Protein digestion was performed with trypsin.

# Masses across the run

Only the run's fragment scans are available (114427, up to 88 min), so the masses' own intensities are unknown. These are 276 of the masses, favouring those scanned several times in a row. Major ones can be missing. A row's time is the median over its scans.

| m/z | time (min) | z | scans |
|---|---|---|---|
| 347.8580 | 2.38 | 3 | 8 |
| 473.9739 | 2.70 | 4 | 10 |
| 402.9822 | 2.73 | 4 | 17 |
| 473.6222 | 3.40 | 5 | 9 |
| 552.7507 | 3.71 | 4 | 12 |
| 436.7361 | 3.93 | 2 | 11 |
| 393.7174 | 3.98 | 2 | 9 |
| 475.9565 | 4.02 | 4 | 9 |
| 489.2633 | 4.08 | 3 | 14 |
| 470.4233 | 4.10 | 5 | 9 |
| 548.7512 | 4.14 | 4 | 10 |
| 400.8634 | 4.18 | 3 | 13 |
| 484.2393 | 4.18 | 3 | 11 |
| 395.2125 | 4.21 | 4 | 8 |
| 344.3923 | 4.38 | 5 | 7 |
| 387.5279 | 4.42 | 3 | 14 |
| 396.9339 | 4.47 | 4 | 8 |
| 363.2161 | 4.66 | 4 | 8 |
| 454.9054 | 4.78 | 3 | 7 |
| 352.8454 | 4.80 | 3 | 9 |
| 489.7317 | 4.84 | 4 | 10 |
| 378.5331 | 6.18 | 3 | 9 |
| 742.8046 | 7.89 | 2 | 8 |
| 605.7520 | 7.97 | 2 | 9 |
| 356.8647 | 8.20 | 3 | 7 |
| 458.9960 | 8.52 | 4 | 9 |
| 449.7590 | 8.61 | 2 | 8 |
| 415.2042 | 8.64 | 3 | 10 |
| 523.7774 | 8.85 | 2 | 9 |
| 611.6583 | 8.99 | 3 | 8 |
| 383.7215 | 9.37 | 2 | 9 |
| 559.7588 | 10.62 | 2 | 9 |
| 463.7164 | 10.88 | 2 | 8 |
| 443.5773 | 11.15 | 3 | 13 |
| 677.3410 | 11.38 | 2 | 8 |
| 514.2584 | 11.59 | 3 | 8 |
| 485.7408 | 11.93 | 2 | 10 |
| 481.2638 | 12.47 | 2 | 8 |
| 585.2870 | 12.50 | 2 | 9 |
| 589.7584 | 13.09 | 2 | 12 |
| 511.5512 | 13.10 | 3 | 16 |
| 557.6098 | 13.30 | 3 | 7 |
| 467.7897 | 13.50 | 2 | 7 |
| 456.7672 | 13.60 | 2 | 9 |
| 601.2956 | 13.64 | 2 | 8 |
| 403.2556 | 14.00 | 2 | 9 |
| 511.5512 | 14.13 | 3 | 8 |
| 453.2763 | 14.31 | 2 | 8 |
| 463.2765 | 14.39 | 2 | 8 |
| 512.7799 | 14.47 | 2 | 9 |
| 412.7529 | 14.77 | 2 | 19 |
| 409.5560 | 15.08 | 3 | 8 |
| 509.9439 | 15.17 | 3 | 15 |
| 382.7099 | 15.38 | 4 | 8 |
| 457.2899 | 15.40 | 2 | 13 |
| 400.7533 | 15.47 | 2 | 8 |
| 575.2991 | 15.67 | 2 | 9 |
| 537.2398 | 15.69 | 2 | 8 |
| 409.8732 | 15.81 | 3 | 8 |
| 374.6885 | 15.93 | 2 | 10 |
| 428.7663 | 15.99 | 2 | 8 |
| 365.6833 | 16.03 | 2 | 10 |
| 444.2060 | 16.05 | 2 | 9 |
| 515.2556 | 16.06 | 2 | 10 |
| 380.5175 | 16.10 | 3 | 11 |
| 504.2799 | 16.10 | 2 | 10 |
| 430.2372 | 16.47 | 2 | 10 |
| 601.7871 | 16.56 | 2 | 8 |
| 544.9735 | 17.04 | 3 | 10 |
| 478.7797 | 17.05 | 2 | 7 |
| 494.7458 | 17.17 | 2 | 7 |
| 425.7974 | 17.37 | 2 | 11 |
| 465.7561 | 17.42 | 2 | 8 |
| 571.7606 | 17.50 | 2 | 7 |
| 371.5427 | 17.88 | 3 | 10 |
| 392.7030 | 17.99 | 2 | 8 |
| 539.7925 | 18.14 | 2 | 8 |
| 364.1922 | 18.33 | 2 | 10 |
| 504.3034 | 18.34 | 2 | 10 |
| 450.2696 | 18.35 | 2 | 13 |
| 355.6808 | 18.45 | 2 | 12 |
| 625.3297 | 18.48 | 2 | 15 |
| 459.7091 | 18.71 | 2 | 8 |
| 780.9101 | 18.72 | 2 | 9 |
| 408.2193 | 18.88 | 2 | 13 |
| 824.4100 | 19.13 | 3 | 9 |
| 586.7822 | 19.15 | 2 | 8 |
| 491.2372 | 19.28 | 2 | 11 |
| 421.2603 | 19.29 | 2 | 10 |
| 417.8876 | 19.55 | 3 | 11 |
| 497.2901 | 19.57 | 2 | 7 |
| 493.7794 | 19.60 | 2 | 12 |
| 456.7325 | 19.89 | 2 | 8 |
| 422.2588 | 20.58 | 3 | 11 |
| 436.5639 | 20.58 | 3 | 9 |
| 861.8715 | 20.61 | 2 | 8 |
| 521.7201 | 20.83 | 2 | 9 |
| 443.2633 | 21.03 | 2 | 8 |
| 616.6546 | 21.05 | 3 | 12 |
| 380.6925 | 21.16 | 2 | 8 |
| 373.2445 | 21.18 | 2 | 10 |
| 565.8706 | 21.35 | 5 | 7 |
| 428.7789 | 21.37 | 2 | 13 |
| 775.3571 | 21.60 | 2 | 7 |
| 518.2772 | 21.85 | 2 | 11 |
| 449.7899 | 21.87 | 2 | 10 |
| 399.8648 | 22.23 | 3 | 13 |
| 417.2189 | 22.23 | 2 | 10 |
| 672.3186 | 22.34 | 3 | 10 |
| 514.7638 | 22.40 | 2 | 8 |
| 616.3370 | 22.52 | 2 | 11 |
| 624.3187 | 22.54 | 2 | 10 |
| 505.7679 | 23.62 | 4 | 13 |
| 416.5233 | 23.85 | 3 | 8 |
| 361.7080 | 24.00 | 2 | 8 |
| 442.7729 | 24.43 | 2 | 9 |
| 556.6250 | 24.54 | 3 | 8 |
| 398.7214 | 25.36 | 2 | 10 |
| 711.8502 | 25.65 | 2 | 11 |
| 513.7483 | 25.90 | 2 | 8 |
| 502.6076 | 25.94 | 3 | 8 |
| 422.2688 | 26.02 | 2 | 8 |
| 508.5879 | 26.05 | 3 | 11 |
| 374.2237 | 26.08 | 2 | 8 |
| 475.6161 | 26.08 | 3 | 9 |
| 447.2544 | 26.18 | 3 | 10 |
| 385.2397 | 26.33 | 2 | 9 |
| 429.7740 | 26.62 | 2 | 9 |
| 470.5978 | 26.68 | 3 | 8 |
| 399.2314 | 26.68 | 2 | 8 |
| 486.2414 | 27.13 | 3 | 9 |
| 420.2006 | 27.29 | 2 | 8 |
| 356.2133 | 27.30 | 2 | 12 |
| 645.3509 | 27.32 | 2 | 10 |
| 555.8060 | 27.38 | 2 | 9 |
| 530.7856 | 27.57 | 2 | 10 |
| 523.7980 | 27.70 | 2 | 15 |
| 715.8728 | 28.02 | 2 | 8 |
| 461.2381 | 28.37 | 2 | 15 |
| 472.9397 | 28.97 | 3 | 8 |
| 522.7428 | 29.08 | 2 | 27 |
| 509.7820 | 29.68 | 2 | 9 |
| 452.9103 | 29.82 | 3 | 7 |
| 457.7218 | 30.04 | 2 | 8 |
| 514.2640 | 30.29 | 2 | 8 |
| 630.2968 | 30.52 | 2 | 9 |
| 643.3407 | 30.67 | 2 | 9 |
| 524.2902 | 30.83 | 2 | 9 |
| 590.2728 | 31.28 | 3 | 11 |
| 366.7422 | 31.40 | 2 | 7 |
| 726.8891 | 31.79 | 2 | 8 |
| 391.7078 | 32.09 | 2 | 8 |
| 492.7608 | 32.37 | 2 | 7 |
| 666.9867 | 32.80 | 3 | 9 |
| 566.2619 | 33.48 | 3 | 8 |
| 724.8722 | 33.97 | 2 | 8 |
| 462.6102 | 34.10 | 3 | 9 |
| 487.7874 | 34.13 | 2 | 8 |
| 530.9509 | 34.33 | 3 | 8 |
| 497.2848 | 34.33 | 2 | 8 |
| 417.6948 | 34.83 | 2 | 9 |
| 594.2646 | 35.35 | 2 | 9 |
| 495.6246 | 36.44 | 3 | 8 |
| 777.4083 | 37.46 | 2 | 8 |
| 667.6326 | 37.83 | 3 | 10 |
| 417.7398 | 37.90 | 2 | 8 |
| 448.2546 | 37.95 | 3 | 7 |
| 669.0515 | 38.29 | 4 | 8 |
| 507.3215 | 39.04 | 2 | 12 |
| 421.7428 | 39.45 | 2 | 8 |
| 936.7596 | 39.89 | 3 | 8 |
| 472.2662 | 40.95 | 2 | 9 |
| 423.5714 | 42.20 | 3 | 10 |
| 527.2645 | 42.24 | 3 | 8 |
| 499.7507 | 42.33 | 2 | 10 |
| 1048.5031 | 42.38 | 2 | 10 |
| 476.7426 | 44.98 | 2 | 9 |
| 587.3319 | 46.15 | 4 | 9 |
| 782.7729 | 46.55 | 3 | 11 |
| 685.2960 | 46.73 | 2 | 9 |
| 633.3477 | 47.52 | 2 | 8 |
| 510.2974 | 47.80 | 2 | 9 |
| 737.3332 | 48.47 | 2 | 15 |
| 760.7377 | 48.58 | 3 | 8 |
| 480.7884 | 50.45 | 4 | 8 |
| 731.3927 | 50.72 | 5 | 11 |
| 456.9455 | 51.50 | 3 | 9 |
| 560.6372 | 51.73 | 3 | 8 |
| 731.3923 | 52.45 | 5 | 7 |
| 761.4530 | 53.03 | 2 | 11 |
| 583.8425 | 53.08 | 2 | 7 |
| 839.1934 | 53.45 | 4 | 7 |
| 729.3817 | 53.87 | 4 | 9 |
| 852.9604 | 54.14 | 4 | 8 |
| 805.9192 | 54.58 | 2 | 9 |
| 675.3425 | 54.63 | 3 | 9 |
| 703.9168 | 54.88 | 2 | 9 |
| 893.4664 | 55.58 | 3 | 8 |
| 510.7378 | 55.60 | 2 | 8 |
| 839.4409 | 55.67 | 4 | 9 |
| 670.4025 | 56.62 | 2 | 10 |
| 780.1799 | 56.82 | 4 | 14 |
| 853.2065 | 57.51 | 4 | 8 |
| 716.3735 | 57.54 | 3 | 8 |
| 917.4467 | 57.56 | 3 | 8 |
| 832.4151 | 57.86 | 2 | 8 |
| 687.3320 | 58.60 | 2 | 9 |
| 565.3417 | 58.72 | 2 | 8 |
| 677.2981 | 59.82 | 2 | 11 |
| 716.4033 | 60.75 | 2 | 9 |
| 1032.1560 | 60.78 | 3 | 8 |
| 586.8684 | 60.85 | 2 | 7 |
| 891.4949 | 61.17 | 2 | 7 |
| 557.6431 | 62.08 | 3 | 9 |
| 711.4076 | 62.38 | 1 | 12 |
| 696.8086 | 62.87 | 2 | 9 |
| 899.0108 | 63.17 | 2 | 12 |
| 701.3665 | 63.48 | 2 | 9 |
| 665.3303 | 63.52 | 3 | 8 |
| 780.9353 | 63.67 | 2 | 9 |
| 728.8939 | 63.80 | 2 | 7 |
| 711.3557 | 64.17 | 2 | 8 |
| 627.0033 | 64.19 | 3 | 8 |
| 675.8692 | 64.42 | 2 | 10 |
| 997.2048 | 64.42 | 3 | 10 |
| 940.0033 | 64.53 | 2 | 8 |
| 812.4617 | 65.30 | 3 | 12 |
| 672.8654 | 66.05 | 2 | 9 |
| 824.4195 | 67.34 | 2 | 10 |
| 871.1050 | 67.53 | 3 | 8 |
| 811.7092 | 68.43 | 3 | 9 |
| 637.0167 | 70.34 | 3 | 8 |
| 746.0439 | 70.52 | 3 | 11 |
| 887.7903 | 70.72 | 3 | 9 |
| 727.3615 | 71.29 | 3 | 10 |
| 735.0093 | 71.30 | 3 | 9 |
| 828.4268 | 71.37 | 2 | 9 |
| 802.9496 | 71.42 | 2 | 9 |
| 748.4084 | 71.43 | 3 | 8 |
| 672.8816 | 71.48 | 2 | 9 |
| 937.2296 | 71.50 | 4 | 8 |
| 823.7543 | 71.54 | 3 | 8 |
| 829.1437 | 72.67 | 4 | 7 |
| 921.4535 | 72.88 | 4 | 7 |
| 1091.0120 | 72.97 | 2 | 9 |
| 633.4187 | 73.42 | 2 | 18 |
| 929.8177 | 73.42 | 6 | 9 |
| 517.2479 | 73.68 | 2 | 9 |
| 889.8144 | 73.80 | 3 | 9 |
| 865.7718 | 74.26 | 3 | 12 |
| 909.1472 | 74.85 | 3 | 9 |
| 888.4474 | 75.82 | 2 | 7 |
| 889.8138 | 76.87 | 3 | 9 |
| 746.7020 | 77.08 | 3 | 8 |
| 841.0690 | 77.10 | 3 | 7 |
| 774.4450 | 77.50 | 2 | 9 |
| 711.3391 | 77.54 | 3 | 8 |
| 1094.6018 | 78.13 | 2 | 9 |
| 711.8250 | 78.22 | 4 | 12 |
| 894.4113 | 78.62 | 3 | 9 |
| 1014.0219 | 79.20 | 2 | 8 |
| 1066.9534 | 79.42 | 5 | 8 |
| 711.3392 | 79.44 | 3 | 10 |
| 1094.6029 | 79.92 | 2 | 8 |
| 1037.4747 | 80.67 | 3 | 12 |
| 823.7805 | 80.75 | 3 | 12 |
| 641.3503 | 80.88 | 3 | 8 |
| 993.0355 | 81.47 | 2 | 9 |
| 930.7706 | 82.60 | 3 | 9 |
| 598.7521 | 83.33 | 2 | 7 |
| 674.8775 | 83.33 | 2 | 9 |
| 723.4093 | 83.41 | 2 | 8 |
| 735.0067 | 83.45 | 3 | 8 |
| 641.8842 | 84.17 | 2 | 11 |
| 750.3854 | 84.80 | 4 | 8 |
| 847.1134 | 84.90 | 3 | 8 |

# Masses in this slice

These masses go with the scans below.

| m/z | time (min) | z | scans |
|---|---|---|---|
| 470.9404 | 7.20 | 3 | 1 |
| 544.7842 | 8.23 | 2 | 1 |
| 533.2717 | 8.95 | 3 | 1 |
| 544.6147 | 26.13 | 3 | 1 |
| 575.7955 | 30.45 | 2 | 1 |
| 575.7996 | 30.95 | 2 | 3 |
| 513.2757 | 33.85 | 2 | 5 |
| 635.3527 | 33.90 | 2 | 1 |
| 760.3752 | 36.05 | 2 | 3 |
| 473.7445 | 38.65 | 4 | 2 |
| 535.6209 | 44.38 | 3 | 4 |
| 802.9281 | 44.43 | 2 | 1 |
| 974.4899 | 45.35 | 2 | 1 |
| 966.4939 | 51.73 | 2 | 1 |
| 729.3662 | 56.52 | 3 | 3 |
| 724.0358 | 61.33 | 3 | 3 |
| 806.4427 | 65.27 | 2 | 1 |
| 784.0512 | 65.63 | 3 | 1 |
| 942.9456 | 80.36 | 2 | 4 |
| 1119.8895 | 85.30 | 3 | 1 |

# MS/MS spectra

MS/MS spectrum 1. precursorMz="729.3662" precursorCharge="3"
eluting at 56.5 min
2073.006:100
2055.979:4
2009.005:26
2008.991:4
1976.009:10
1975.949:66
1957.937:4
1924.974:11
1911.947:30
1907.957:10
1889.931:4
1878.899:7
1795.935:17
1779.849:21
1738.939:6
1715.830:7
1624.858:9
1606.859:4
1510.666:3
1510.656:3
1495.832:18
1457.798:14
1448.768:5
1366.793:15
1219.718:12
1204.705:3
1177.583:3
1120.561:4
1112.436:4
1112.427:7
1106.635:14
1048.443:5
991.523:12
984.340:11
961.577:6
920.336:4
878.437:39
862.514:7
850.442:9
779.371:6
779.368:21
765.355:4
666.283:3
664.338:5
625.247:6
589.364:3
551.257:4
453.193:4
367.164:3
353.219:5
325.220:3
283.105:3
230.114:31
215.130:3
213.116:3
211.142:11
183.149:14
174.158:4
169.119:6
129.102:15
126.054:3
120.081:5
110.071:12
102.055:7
Match: IPPVGVIGELVKDEDGDM[Oxidation]MR
Confidence in the match: toss-up
Also possible: IPPVGVIGELVKDEDGDMM[Oxidation]R (toss-up)
The peaks do not settle the modification site.
Matched peaks (best match): {"2073.006": "y19", "1975.949": "y18", "1911.947": "y18-CH4SO", "2009.005": "y19-CH4SO", "1779.849": "y16", "183.149": "a2", "211.142": "b2", "984.340": "y8", "1715.830": "y16-CH4SO", "1878.899": "y17", "862.514": "b9", "102.055": "immonium E", "625.247": "y5", "1048.443": "y9-CH4SO", "353.219": "int PVGV", "1112.436": "y9", "2055.979": "y19-NH3", "1957.937": "y18-H2O", "453.193": "y3", "1510.656": "y13"}

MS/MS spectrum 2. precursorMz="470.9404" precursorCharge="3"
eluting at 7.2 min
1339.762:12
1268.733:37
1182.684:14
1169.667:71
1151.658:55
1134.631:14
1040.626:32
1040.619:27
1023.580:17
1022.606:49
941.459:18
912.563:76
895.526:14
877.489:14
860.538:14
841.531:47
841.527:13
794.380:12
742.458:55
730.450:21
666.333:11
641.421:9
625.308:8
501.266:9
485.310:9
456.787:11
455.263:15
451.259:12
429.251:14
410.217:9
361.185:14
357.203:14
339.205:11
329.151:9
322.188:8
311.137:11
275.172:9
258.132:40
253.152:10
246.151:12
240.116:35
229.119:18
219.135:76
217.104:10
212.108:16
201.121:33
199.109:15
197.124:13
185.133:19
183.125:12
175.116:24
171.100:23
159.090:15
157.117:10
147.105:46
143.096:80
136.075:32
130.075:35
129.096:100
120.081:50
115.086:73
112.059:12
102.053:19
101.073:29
Match: AAVEQAVTRPIQK
Confidence in the match: near certain
Also possible: nothing close
Matched peaks: {"912.563": "y8", "115.086": "a2", "1169.667": "y10", "742.458": "y6", "1151.658": "y10-H2O", "1022.606": "y9-H2O", "1268.733": "y11", "1040.619": "y9", "841.527": "y7", "1339.762": "y12", "339.205": "int PIQ", "456.787": "y8(2+)", "485.310": "y4", "275.172": "y2"}

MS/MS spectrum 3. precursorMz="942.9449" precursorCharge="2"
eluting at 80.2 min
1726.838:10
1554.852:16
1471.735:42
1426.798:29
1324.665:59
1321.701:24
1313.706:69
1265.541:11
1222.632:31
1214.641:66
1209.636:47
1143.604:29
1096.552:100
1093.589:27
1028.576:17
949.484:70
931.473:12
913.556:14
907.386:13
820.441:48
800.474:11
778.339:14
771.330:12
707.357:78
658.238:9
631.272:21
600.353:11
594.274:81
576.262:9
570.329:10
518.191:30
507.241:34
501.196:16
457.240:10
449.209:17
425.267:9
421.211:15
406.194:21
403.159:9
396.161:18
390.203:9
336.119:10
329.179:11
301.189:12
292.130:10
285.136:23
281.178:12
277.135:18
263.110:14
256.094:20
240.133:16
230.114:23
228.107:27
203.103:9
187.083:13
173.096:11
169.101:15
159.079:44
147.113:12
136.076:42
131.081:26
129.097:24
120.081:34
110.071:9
Match: no confident match
A peptide near this m/z would explain some peaks: TAGVQIVADDLTVTNPLR, 2+, precursor 942.01. Ions: b3 230.114, b5 457.240, b6 570.329, y9 1028.576, y10 1143.604, y11 1214.641, y12 1313.706, y13 1426.798, y14 1554.852

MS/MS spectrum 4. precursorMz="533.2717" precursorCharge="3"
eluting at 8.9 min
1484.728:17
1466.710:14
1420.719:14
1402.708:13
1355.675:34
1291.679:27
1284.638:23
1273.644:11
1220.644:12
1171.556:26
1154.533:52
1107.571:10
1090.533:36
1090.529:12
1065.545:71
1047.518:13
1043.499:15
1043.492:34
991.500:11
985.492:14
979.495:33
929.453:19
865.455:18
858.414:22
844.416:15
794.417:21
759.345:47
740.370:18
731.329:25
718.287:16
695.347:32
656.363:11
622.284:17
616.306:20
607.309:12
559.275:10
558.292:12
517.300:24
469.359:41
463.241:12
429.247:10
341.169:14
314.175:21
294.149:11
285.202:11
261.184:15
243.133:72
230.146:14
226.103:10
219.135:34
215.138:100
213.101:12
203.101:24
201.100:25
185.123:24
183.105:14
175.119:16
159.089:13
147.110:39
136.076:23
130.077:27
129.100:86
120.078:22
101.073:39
Match: IEALQNAVHEQAM[Oxidation]K
Confidence in the match: near certain
Also possible: nothing close
Matched peaks: {"215.138": "a2", "243.133": "b2", "1154.533": "y10-NH3", "759.345": "y6", "1355.675": "y12", "1043.492": "y9", "979.495": "y9-CH4SO", "695.347": "y6-CH4SO", "1291.679": "y12-CH4SO", "1171.556": "y10", "1284.638": "y11", "858.414": "y7", "794.417": "y7-CH4SO", "314.175": "b3", "929.453": "y8", "865.455": "y8-CH4SO", "1484.728": "y13", "622.284": "y5", "1466.710": "y13-H2O", "1420.719": "y13-CH4SO", "558.292": "y5-CH4SO", "1220.644": "y11-CH4SO", "294.149": "y2", "429.247": "y4-CH4SO"}

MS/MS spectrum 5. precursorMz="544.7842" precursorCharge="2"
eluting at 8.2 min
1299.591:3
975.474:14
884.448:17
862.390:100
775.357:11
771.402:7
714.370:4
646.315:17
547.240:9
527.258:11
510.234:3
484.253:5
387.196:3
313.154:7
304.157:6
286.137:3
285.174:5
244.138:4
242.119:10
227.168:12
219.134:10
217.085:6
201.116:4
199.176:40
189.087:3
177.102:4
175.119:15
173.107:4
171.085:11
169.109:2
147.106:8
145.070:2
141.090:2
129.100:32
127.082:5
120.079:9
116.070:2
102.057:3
Match: LLSEVNEER
Confidence in the match: near certain
Also possible: nothing close
Matched peaks: {"862.390": "y7", "646.315": "y5", "175.119": "y1", "975.474": "y8", "775.357": "y6", "102.057": "immonium E"}

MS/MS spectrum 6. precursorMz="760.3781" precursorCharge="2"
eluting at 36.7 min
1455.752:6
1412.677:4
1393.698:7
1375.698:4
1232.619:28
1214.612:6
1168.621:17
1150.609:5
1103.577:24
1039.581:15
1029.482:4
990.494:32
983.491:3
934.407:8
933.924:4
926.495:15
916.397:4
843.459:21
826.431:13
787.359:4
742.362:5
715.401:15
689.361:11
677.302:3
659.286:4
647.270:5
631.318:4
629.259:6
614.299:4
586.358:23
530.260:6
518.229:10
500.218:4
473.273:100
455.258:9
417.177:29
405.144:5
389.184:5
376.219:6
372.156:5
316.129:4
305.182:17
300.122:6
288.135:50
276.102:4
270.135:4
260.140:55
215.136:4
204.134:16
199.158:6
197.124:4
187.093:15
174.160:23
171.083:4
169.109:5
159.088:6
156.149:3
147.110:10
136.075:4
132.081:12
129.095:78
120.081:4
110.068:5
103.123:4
Match: TWELM[Oxidation]QELPATGK
Confidence in the match: near certain
Also possible: nothing close
Matched peaks: {"473.273": "y5", "260.140": "a2", "288.135": "b2", "990.494": "y9", "417.177": "b3", "1232.619": "y11", "1103.577": "y10", "586.358": "y6", "843.459": "y8", "1168.621": "y11-CH4SO", "305.182": "y3", "204.134": "y2", "1039.581": "y10-CH4SO", "715.401": "y7", "926.495": "y9-CH4SO", "826.431": "y8-NH3", "518.229": "int ELM[Oxidation]Q", "455.258": "y5-H2O", "934.407": "b7", "376.219": "y4", "530.260": "b4", "1214.612": "y11-H2O", "405.144": "int M[Oxidation]QE", "389.184": "a3", "1029.482": "b8-H2O", "276.102": "int M[Oxidation]Q", "916.397": "b7-H2O", "659.286": "b5-H2O", "316.129": "int WE", "677.302": "b5", "983.491": "b8-CH4SO"}

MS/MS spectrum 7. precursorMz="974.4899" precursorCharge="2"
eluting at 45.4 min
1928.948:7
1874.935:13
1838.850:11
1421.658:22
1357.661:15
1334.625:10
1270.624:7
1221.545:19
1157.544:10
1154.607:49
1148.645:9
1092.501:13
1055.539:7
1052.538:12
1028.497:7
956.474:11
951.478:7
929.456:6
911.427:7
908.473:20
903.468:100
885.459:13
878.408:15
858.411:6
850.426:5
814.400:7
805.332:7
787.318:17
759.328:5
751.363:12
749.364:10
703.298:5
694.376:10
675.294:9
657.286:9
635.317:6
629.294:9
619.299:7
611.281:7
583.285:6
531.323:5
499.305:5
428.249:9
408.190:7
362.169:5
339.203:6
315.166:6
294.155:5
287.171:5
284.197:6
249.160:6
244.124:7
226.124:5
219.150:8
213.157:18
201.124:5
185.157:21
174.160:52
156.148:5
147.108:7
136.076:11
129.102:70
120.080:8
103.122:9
Match: LVASGVSLEDVENNLNM[Oxidation]K
Confidence in the match: near certain
Also possible: nothing close
Matched peaks: {"129.102": "y1-H2O", "1421.658": "y12", "1221.545": "y10", "213.157": "b2", "1357.661": "y12-CH4SO", "878.408": "y7", "1092.501": "y9", "1157.544": "y10-CH4SO", "1334.625": "y11", "749.364": "y6", "428.249": "b5", "611.281": "y10(2+)", "408.190": "y3", "1028.497": "y9-CH4SO", "1270.624": "y11-CH4SO", "284.197": "b3", "635.317": "y5"}

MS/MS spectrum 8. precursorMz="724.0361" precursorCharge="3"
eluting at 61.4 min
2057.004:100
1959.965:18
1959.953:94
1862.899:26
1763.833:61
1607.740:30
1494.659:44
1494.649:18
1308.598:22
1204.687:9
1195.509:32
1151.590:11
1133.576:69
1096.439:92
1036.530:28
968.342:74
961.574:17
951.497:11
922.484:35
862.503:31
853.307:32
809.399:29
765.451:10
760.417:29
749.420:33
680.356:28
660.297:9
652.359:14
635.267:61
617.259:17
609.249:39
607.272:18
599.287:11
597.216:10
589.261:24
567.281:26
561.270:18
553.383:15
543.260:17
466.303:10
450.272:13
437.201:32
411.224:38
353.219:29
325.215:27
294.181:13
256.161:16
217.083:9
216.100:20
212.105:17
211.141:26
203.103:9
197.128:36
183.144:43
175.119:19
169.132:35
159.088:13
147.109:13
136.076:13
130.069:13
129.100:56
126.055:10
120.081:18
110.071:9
Match: IPPVGVIGELVKDEDGDMMR
Confidence in the match: very likely
Also possible: LPPVGVIGELVKDEDGDMMR (long shot)
Leucine and isoleucine cannot be told apart here.
Matched peaks (best match): {"2057.004": "y19", "1959.953": "y18", "1096.439": "y9", "968.342": "y8", "1763.833": "y16", "1494.659": "y13", "609.249": "y5", "197.128": "int PV", "169.132": "int PV-CO", "437.201": "y3", "1195.509": "y10", "862.503": "b9", "1607.740": "y14", "353.219": "int PVGV", "1862.899": "y17", "1308.598": "y11", "175.119": "y1", "450.272": "int PPVGV", "294.181": "int PPV", "466.303": "int PVGVI"}

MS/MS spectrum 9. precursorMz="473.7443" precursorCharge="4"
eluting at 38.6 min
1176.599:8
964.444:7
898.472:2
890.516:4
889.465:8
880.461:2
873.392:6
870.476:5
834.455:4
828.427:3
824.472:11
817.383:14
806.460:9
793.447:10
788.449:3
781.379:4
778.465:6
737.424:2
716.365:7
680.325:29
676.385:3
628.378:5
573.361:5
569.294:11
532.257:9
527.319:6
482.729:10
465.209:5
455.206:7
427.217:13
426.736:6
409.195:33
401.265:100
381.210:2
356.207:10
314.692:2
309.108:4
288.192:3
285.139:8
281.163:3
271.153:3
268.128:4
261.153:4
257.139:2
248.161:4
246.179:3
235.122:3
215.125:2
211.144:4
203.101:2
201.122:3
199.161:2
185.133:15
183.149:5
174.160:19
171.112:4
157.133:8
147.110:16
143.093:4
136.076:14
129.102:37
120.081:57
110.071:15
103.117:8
Match: DDKPLFLVFHGGSGSSTK
Confidence in the match: very likely
Also possible: nothing close
Matched peaks: {"120.081": "immonium F", "129.102": "y1-H2O", "409.195": "y9(2+)", "680.325": "y8", "147.110": "y1", "110.071": "immonium H", "817.383": "y9", "569.294": "b5", "482.729": "y10(2+)", "532.257": "y11(2+)", "1176.599": "y12", "716.365": "b6", "964.444": "y10", "248.161": "y2", "203.101": "y4-NH3(2+)", "880.461": "y17-NH3(2+)"}

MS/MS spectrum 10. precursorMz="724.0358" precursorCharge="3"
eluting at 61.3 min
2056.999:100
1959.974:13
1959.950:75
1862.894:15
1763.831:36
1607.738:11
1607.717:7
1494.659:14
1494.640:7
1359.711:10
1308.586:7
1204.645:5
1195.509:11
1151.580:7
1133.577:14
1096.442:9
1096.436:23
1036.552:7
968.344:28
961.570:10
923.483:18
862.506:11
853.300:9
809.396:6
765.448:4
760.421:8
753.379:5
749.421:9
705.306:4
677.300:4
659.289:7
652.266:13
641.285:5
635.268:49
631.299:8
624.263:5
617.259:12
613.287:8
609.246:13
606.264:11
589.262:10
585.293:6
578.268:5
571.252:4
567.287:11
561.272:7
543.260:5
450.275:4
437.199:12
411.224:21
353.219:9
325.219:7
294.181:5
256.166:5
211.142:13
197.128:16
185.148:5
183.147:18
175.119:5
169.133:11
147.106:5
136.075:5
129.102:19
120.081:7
The same precursor as scan 8 and at about the same time. The peaks in common include scan 8's y10, y11, y13, y14, y16, y17, y18 and y19.
Match: IPPVGVIGELVKDEDGDMMR
Confidence in the match: very likely
Also possible: LPPVGVIGELVKDEDGDMMR (long shot)
Leucine and isoleucine cannot be told apart here.
Matched peaks (best match): {"2056.999": "y19", "1959.950": "y18", "1763.831": "y16", "968.344": "y8", "183.147": "a2", "197.128": "int PV", "1862.894": "y17", "1494.659": "y13", "609.246": "y5", "211.142": "b2", "437.199": "y3", "169.133": "int PV-CO", "1195.509": "y10", "1607.738": "y14", "862.506": "b9", "353.219": "int PVGV", "1096.442": "y9", "1308.586": "y11", "294.181": "int PPV", "175.119": "y1", "256.166": "int VGV"}

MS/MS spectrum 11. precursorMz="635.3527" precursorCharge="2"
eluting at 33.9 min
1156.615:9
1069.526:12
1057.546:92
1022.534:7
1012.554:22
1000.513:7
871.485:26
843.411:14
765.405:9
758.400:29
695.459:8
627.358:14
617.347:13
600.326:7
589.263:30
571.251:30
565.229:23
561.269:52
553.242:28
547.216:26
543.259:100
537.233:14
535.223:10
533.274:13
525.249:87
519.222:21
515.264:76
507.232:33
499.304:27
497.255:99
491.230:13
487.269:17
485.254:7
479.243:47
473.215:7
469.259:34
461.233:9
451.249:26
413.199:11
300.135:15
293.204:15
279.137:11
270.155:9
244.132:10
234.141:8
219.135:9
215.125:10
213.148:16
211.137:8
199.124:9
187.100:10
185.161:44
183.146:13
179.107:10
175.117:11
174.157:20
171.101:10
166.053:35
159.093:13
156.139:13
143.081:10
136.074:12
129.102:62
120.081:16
Match: IVGELMQPGGLR
Confidence in the match: very likely
Also possible: IVGELMQPAGVR (long shot)
More than one peptide fits the precursor and some of the fragments.
Matched peaks (best match): {"1057.546": "y10", "758.400": "y7", "499.304": "y5", "871.485": "y8", "627.358": "y6", "175.117": "y1", "1156.615": "y11", "1000.513": "y9"}

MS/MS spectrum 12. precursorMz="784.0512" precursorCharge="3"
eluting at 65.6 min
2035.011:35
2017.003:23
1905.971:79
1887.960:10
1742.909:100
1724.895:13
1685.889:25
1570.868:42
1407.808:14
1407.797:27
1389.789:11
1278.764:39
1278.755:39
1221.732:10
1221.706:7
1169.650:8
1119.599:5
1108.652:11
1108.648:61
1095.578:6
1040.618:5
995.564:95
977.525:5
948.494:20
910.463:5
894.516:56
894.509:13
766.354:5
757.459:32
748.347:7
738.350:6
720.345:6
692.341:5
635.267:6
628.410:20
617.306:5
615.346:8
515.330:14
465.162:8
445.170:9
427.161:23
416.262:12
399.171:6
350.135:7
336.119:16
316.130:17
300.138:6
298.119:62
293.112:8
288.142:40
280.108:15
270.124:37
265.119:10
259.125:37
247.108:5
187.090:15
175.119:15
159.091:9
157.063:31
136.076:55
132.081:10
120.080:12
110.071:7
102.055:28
Match: EWEYGDYEGLLTHEIVQLR
Confidence in the match: near certain
Also possible: nothing close
Matched peaks: {"1742.909": "y15", "995.564": "y8", "1905.971": "y16", "298.119": "b2-H2O", "1108.648": "y9", "894.516": "y7", "136.076": "immonium Y", "1570.868": "y13", "1278.755": "y11", "2035.011": "y17", "757.459": "y6", "102.055": "a1", "1407.797": "y12", "1685.889": "y14", "2017.003": "y17-H2O", "427.161": "b3-H2O", "628.410": "y5", "316.130": "b2", "336.119": "int YGD", "175.119": "y1", "515.330": "y4", "1724.895": "y15-H2O", "416.262": "y3", "1389.789": "y12-H2O", "1887.960": "y16-H2O", "1221.732": "y10", "265.119": "int EY-CO", "159.091": "immonium W", "445.170": "b3", "293.112": "int EY", "465.162": "int EYGD", "110.071": "immonium H", "350.135": "int EYG"}

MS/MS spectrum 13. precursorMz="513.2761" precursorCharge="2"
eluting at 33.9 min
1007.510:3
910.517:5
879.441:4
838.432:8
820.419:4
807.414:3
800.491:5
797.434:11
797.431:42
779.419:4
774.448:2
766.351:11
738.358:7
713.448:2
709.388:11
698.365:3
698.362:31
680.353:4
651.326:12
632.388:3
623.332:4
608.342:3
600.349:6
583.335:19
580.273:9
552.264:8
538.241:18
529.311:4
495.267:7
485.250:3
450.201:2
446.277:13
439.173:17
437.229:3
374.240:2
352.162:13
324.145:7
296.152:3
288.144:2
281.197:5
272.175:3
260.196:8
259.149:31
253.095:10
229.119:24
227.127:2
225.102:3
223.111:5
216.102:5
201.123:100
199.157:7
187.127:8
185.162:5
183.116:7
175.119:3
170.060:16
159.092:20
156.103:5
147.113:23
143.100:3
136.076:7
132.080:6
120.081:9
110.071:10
Match: DLVDHWIK
Confidence in the match: near certain
Also possible: nothing close
Matched peaks: {"201.123": "a2", "797.431": "y6", "698.362": "y5", "229.119": "b2", "147.113": "y1", "159.092": "immonium W", "583.335": "y4", "538.241": "int VDHW", "439.173": "int DHW", "352.162": "int VDH", "446.277": "y3", "766.351": "b6", "110.071": "immonium H", "253.095": "int DH", "580.273": "b5", "260.196": "y2", "738.358": "a6", "324.145": "int HW", "910.517": "y7", "779.419": "y6-H2O", "879.441": "b7", "680.353": "y5-H2O", "437.229": "int HWI", "296.152": "int HW-CO"}

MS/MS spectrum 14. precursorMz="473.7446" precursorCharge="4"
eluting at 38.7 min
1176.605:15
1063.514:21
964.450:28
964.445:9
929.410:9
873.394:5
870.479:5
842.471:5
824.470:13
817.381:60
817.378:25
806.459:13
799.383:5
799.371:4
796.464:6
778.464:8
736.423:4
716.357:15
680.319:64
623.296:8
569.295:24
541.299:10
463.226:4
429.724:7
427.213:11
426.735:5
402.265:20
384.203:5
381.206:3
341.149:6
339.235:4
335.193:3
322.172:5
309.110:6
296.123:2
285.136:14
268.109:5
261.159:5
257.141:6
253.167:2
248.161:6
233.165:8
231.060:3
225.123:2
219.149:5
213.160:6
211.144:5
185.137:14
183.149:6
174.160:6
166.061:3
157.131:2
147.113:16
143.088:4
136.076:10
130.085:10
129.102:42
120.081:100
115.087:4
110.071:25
Same precursor as scan 9 and at about the same time. The peaks in common include scan 9's b5, b6, y1, y2, y8, y9, y10 and y12.
Match: DDKPLFLVFHGGSGSSTK
Confidence in the match: near certain
Also possible: nothing close
Matched peaks: {"120.081": "immonium F", "680.319": "y8", "817.381": "y9", "129.102": "y1-H2O", "964.450": "y10", "110.071": "immonium H", "569.295": "b5", "1063.514": "y11", "147.113": "y1", "1176.605": "y12", "716.357": "b6", "285.136": "int FH", "130.085": "y1-NH3", "541.299": "a5", "623.296": "y7", "233.165": "int LF-CO", "341.149": "b3-H2O", "213.160": "int LV", "183.149": "int PL-CO", "248.161": "y2", "257.141": "int FH-CO", "211.144": "int PL", "261.159": "int LF", "384.203": "int VFH", "799.371": "y9-H2O", "231.060": "b2", "335.193": "y3"}

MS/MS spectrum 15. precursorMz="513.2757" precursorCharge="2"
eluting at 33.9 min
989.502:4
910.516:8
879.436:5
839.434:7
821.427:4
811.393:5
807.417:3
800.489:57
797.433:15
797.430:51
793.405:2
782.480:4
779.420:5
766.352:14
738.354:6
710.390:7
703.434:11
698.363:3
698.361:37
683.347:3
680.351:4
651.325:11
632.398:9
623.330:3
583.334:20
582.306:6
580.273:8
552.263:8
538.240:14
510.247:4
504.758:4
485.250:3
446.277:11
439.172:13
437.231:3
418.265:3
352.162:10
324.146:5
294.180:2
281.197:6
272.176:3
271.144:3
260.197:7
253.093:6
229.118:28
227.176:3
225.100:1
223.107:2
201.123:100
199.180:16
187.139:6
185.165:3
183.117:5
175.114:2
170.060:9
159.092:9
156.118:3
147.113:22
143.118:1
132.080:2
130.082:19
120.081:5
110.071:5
Same precursor as scan 13 and at about the same time. The peaks in common include that scan's b7, y1, y2, y3, y4, y5, y6 and y7.
Match: DLVDHWIK
Confidence in the match: near certain
Also possible: nothing close
Matched peaks: {"201.123": "a2", "797.430": "y6", "698.361": "y5", "229.118": "b2", "147.113": "y1", "583.334": "y4", "766.352": "b6", "538.240": "int VDHW", "439.172": "int DHW", "446.277": "y3", "352.162": "int VDH", "159.092": "immonium W", "580.273": "b5", "910.516": "y7", "260.197": "y2", "253.093": "int DH", "738.354": "a6", "324.146": "int HW", "879.436": "b7", "110.071": "immonium H", "779.420": "y6-H2O", "504.758": "precursor-NH3(2+)", "680.351": "y5-H2O", "437.231": "int HWI", "225.100": "int DH-CO"}
Probable co-eluting peptide: IIPATITGLK, 2+, precursor 513.83. Ions: b2 227.176, y4 418.265, y6 632.398, y7 703.434, y8 800.489

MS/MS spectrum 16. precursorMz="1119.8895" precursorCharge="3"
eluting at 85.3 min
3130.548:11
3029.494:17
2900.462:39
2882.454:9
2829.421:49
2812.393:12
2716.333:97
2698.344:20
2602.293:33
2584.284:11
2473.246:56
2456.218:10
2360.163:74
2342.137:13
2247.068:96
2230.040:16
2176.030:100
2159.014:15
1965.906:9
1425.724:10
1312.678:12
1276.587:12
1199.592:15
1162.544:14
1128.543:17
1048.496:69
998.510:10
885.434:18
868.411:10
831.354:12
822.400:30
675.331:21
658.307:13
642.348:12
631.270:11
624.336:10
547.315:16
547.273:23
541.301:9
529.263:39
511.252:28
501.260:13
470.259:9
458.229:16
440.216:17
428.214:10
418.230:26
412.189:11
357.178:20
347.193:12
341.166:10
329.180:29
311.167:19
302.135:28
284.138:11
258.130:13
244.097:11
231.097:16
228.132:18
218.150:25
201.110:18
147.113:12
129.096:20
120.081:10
Match: AGVTEAINELLAPIREEFQNNPEFQEAEAK
Confidence in the match: near certain
Also possible: nothing close
Matched peaks: {"2176.030": "y18", "2716.333": "y23", "2247.068": "y19", "2360.163": "y20", "1048.496": "y9", "2473.246": "y21", "2829.421": "y24", "2900.462": "y25", "529.263": "b6", "2602.293": "y22", "822.400": "y7", "329.180": "b4", "302.135": "int TEA", "511.252": "b6-H2O", "418.230": "y4", "218.150": "y2", "547.273": "y5", "675.331": "y6", "2698.344": "y23-H2O", "357.178": "int INE", "311.167": "b4-H2O", "228.132": "b3", "885.434": "b9", "3029.494": "y26", "440.216": "b5-H2O", "458.229": "b5", "2230.040": "y19-NH3", "231.097": "int TE", "2159.014": "y18-NH3", "1162.544": "y10", "658.307": "y6-NH3", "2342.137": "y20-H2O", "642.348": "b7", "1276.587": "y11", "147.113": "y1", "2812.393": "y24-NH3", "347.193": "y3", "2584.284": "y22-H2O", "3130.548": "y27", "631.270": "int PEFQE", "428.214": "int EAIN", "868.411": "b9-NH3", "624.336": "b7-H2O", "2456.218": "y21-NH3", "998.510": "b10", "120.081": "immonium F", "1965.906": "y16", "470.259": "int INEL", "2882.454": "y25-H2O"}

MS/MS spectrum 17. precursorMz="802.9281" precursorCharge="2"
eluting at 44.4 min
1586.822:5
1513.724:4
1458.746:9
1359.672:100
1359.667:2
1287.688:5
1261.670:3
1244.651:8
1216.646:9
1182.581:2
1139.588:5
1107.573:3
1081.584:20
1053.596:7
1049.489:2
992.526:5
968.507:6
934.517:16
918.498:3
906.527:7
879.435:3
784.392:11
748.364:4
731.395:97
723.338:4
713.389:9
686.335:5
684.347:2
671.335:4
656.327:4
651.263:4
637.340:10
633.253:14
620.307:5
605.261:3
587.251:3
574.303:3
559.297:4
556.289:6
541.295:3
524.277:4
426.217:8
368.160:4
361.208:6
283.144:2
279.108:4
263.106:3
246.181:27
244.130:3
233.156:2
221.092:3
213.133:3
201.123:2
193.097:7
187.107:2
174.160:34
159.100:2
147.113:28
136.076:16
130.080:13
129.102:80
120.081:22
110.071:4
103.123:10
Match: GYFIRPTVFYDVK
Confidence in the match: near certain
Also possible: nothing close
Matched peaks: {"1359.672": "b11", "129.102": "y1-H2O", "147.113": "y1", "246.181": "y2", "120.081": "immonium F", "1081.584": "b9", "934.517": "b8", "136.076": "immonium Y", "637.340": "b5", "1216.646": "a10", "1458.746": "b12", "1244.651": "b10", "193.097": "a2", "968.507": "y8", "361.208": "y3", "368.160": "b3", "524.277": "y4", "671.335": "y5", "723.338": "int PTVFYD", "221.092": "b2", "541.295": "b9(2+)", "1107.573": "y9-NH3", "201.123": "int TV"}

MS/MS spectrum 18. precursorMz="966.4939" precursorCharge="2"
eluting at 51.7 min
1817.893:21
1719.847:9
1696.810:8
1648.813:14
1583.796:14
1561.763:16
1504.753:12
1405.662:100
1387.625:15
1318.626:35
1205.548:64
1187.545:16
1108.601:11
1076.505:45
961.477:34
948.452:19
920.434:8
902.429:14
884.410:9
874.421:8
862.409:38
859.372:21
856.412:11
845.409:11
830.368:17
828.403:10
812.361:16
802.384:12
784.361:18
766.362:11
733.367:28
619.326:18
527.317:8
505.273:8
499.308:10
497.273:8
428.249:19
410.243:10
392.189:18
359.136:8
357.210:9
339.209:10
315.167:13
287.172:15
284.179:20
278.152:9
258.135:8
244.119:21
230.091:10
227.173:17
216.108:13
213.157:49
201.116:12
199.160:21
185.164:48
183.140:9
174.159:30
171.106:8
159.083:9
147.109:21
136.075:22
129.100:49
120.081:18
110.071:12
Relative to scan 7, this peptide measures about 15.99 Da lighter. The peaks in common include scan 7's b2 and b5. Shifted by that mass: that scan's y3 to 392.189, y5 to 619.326, y6 to 733.367, y7 to 862.409, y9 to 1076.505.
Match: LVASGVSLEDVENNLNMK
Confidence in the match: near certain
Also possible: nothing close
Matched peaks: {"1405.662": "y12", "1205.548": "y10", "213.157": "b2", "185.164": "a2", "1076.505": "y9", "862.409": "y7", "1318.626": "y11", "961.477": "y8", "733.367": "y6", "428.249": "b5", "392.189": "y3", "619.326": "y5", "1187.545": "y10-H2O", "1561.763": "y14", "1387.625": "y12-H2O", "1648.813": "y15", "315.167": "int VASG", "1504.753": "y13", "410.243": "b5-H2O", "278.152": "y2", "1719.847": "y16", "357.210": "int GVSL", "505.273": "y4", "527.317": "b6"}

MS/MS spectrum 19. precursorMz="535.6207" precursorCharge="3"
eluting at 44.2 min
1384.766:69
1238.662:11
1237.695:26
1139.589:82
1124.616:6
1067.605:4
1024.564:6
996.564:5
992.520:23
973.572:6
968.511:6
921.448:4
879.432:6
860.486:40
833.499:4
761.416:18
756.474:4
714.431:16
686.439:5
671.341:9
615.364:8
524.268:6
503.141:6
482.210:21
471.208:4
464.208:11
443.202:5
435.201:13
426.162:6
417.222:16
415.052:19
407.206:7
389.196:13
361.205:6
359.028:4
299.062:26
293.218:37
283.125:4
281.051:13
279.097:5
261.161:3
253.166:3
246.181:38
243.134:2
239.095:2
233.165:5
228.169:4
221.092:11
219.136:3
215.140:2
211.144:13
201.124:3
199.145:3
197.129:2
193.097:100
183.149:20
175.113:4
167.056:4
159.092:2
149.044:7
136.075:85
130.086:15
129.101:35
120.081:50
The same neutral mass as scan 17, at another charge and at about the same time. Shared peaks include scan 17's b2, y2, y3, y4, y5 and y8.
Match: GYFIRPTVFYDVK
Confidence in the match: near certain
Also possible: nothing close
Matched peaks: {"193.097": "a2", "136.075": "immonium Y", "1384.766": "y11", "120.081": "immonium F", "246.181": "y2", "1237.695": "y10", "130.086": "y1-NH3", "221.092": "b2", "671.341": "y5", "524.268": "y4", "968.511": "y8", "1124.616": "y9", "361.205": "y3", "279.097": "int YD", "233.165": "int FI-CO", "228.169": "y2-H2O", "201.124": "int TV", "261.161": "int FI"}

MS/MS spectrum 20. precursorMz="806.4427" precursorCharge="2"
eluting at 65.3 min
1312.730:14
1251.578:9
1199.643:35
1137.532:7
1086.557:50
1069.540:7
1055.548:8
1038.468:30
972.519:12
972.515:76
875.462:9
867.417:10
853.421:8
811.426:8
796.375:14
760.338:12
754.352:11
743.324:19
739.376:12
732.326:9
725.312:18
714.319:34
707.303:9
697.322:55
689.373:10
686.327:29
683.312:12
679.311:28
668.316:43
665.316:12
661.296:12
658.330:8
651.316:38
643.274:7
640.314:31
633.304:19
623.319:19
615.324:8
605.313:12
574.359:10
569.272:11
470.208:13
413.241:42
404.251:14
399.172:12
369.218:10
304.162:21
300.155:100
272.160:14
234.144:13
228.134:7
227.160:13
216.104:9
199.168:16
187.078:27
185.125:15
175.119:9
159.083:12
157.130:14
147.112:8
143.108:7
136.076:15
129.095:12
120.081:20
Match: DAIIINPWDAVAVSK
Confidence in the match: near certain
Also possible: nothing close
Matched peaks: {"300.155": "b3", "972.515": "y9", "1086.557": "y10", "413.241": "b4", "1199.643": "y11", "404.251": "y4", "272.160": "a3", "1312.730": "y12", "234.144": "y2", "569.272": "int PWDAV", "574.359": "y6", "875.462": "y8", "147.112": "y1", "1069.540": "y10-NH3"}
Probable co-eluting peptide: ALSQPSNLLQLNVGNAMFVDER, 3+, precursor 806.08. Ions: y1 175.119, y2 304.162, b8 811.426, y9 1038.468, y10 1137.532, y11 1251.578

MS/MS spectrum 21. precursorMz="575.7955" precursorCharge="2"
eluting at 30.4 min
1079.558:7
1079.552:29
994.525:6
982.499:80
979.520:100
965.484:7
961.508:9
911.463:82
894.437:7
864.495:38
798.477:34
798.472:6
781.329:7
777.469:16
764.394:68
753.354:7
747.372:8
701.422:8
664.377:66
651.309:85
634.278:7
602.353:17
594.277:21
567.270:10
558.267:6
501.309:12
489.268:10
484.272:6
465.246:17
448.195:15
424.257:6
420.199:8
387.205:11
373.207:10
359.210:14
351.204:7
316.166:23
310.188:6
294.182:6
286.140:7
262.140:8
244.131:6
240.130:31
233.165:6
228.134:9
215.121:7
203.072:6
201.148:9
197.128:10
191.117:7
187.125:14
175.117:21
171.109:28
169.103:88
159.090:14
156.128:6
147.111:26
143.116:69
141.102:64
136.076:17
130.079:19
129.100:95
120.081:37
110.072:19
Match: APAFIGENGFK
Confidence in the match: near certain
Also possible: nothing close
Matched peaks: {"651.309": "y6", "911.463": "y8", "982.499": "y9", "764.394": "y7", "141.102": "a2", "120.081": "immonium F", "1079.552": "y10", "147.111": "y1", "316.166": "int PAF", "465.246": "y4", "359.210": "a4", "387.205": "b4", "747.372": "y7-NH3", "894.437": "y8-NH3", "351.204": "y3", "634.278": "y6-NH3", "294.182": "y2"}

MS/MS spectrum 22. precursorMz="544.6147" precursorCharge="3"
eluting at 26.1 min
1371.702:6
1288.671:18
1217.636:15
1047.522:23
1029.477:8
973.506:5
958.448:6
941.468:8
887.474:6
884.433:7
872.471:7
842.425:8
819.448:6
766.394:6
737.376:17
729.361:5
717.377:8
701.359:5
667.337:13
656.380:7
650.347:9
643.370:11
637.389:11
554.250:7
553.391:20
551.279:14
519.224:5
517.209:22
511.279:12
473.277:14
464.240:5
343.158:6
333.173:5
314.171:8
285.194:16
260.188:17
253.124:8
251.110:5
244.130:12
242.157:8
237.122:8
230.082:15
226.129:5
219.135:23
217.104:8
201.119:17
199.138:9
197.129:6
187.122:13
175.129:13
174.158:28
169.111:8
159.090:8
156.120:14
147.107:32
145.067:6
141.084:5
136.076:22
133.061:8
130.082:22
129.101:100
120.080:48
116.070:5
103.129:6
Match: NDLAGISDKDINDLK isolated at M+1
Confidence in the match: very likely
Also possible: nothing close
Matched peaks: {"129.101": "y1-H2O", "1047.522": "y9", "1288.671": "y12", "1217.636": "y11", "230.082": "b2", "717.377": "y6", "1029.477": "b10", "343.158": "b3"}

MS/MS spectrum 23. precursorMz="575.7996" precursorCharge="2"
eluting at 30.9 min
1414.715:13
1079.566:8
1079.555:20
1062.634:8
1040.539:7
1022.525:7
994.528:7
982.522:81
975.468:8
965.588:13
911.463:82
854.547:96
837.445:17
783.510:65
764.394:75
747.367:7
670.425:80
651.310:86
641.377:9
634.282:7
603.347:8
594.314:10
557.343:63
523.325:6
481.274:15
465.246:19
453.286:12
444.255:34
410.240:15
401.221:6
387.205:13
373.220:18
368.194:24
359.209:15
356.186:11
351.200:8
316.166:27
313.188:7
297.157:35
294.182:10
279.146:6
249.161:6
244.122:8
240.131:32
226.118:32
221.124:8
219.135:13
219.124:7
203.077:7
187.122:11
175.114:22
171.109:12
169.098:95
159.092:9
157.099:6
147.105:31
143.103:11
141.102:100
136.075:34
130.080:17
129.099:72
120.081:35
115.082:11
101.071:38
Same precursor as scan 21. Recurring here: that scan's b4, y2, y3, y4, y6, y7, y8 and y10.
Match: APAFIGENGFK
Confidence in the match: near certain
Also possible: nothing close
Matched peaks: {"141.102": "a2", "169.098": "b2", "651.310": "y6", "911.463": "y8", "764.394": "y7", "120.081": "immonium F", "316.166": "int PAF", "1079.555": "y10", "465.246": "y4", "359.209": "a4", "387.205": "b4", "294.182": "y2", "351.200": "y3", "747.367": "y7-NH3", "634.282": "y6-NH3"}
Probable co-eluting peptide: APQALILAPTR, 2+, precursor 575.85. Ions: b3 297.157, b4 368.194, y3 373.220, y4 444.255, b5 481.274, y5 557.343, y6 670.425, y7 783.510, y8 854.547

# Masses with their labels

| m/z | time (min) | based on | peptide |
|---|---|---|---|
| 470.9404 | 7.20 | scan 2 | AAVEQAVTRPIQK |
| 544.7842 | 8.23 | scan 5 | LLSEVNEER |
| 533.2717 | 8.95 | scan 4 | IEALQNAVHEQAM[Oxidation]K |
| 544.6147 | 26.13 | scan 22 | NDLAGISDKDINDLK isolated at M+1 |
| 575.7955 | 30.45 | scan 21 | APAFIGENGFK |
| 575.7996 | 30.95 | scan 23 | APAFIGENGFK |
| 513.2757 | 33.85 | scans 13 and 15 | DLVDHWIK |
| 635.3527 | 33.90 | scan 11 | IVGELMQPGGLR |
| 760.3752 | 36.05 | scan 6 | TWELM[Oxidation]QELPATGK |
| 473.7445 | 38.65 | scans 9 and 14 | DDKPLFLVFHGGSGSSTK |
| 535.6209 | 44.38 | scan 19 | GYFIRPTVFYDVK |
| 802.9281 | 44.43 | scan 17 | GYFIRPTVFYDVK |
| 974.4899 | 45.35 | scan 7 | LVASGVSLEDVENNLNM[Oxidation]K |
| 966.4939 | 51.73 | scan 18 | LVASGVSLEDVENNLNMK |
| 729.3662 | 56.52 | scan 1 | IPPVGVIGELVKDEDGDM[Oxidation]MR (site uncertain) |
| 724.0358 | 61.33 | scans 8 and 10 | IPPVGVIGELVKDEDGDMMR |
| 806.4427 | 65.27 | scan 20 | DAIIINPWDAVAVSK |
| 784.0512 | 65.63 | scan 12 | EWEYGDYEGLLTHEIVQLR |
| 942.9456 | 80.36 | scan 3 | unassigned |
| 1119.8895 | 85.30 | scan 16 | AGVTEAINELLAPIREEFQNNPEFQEAEAK |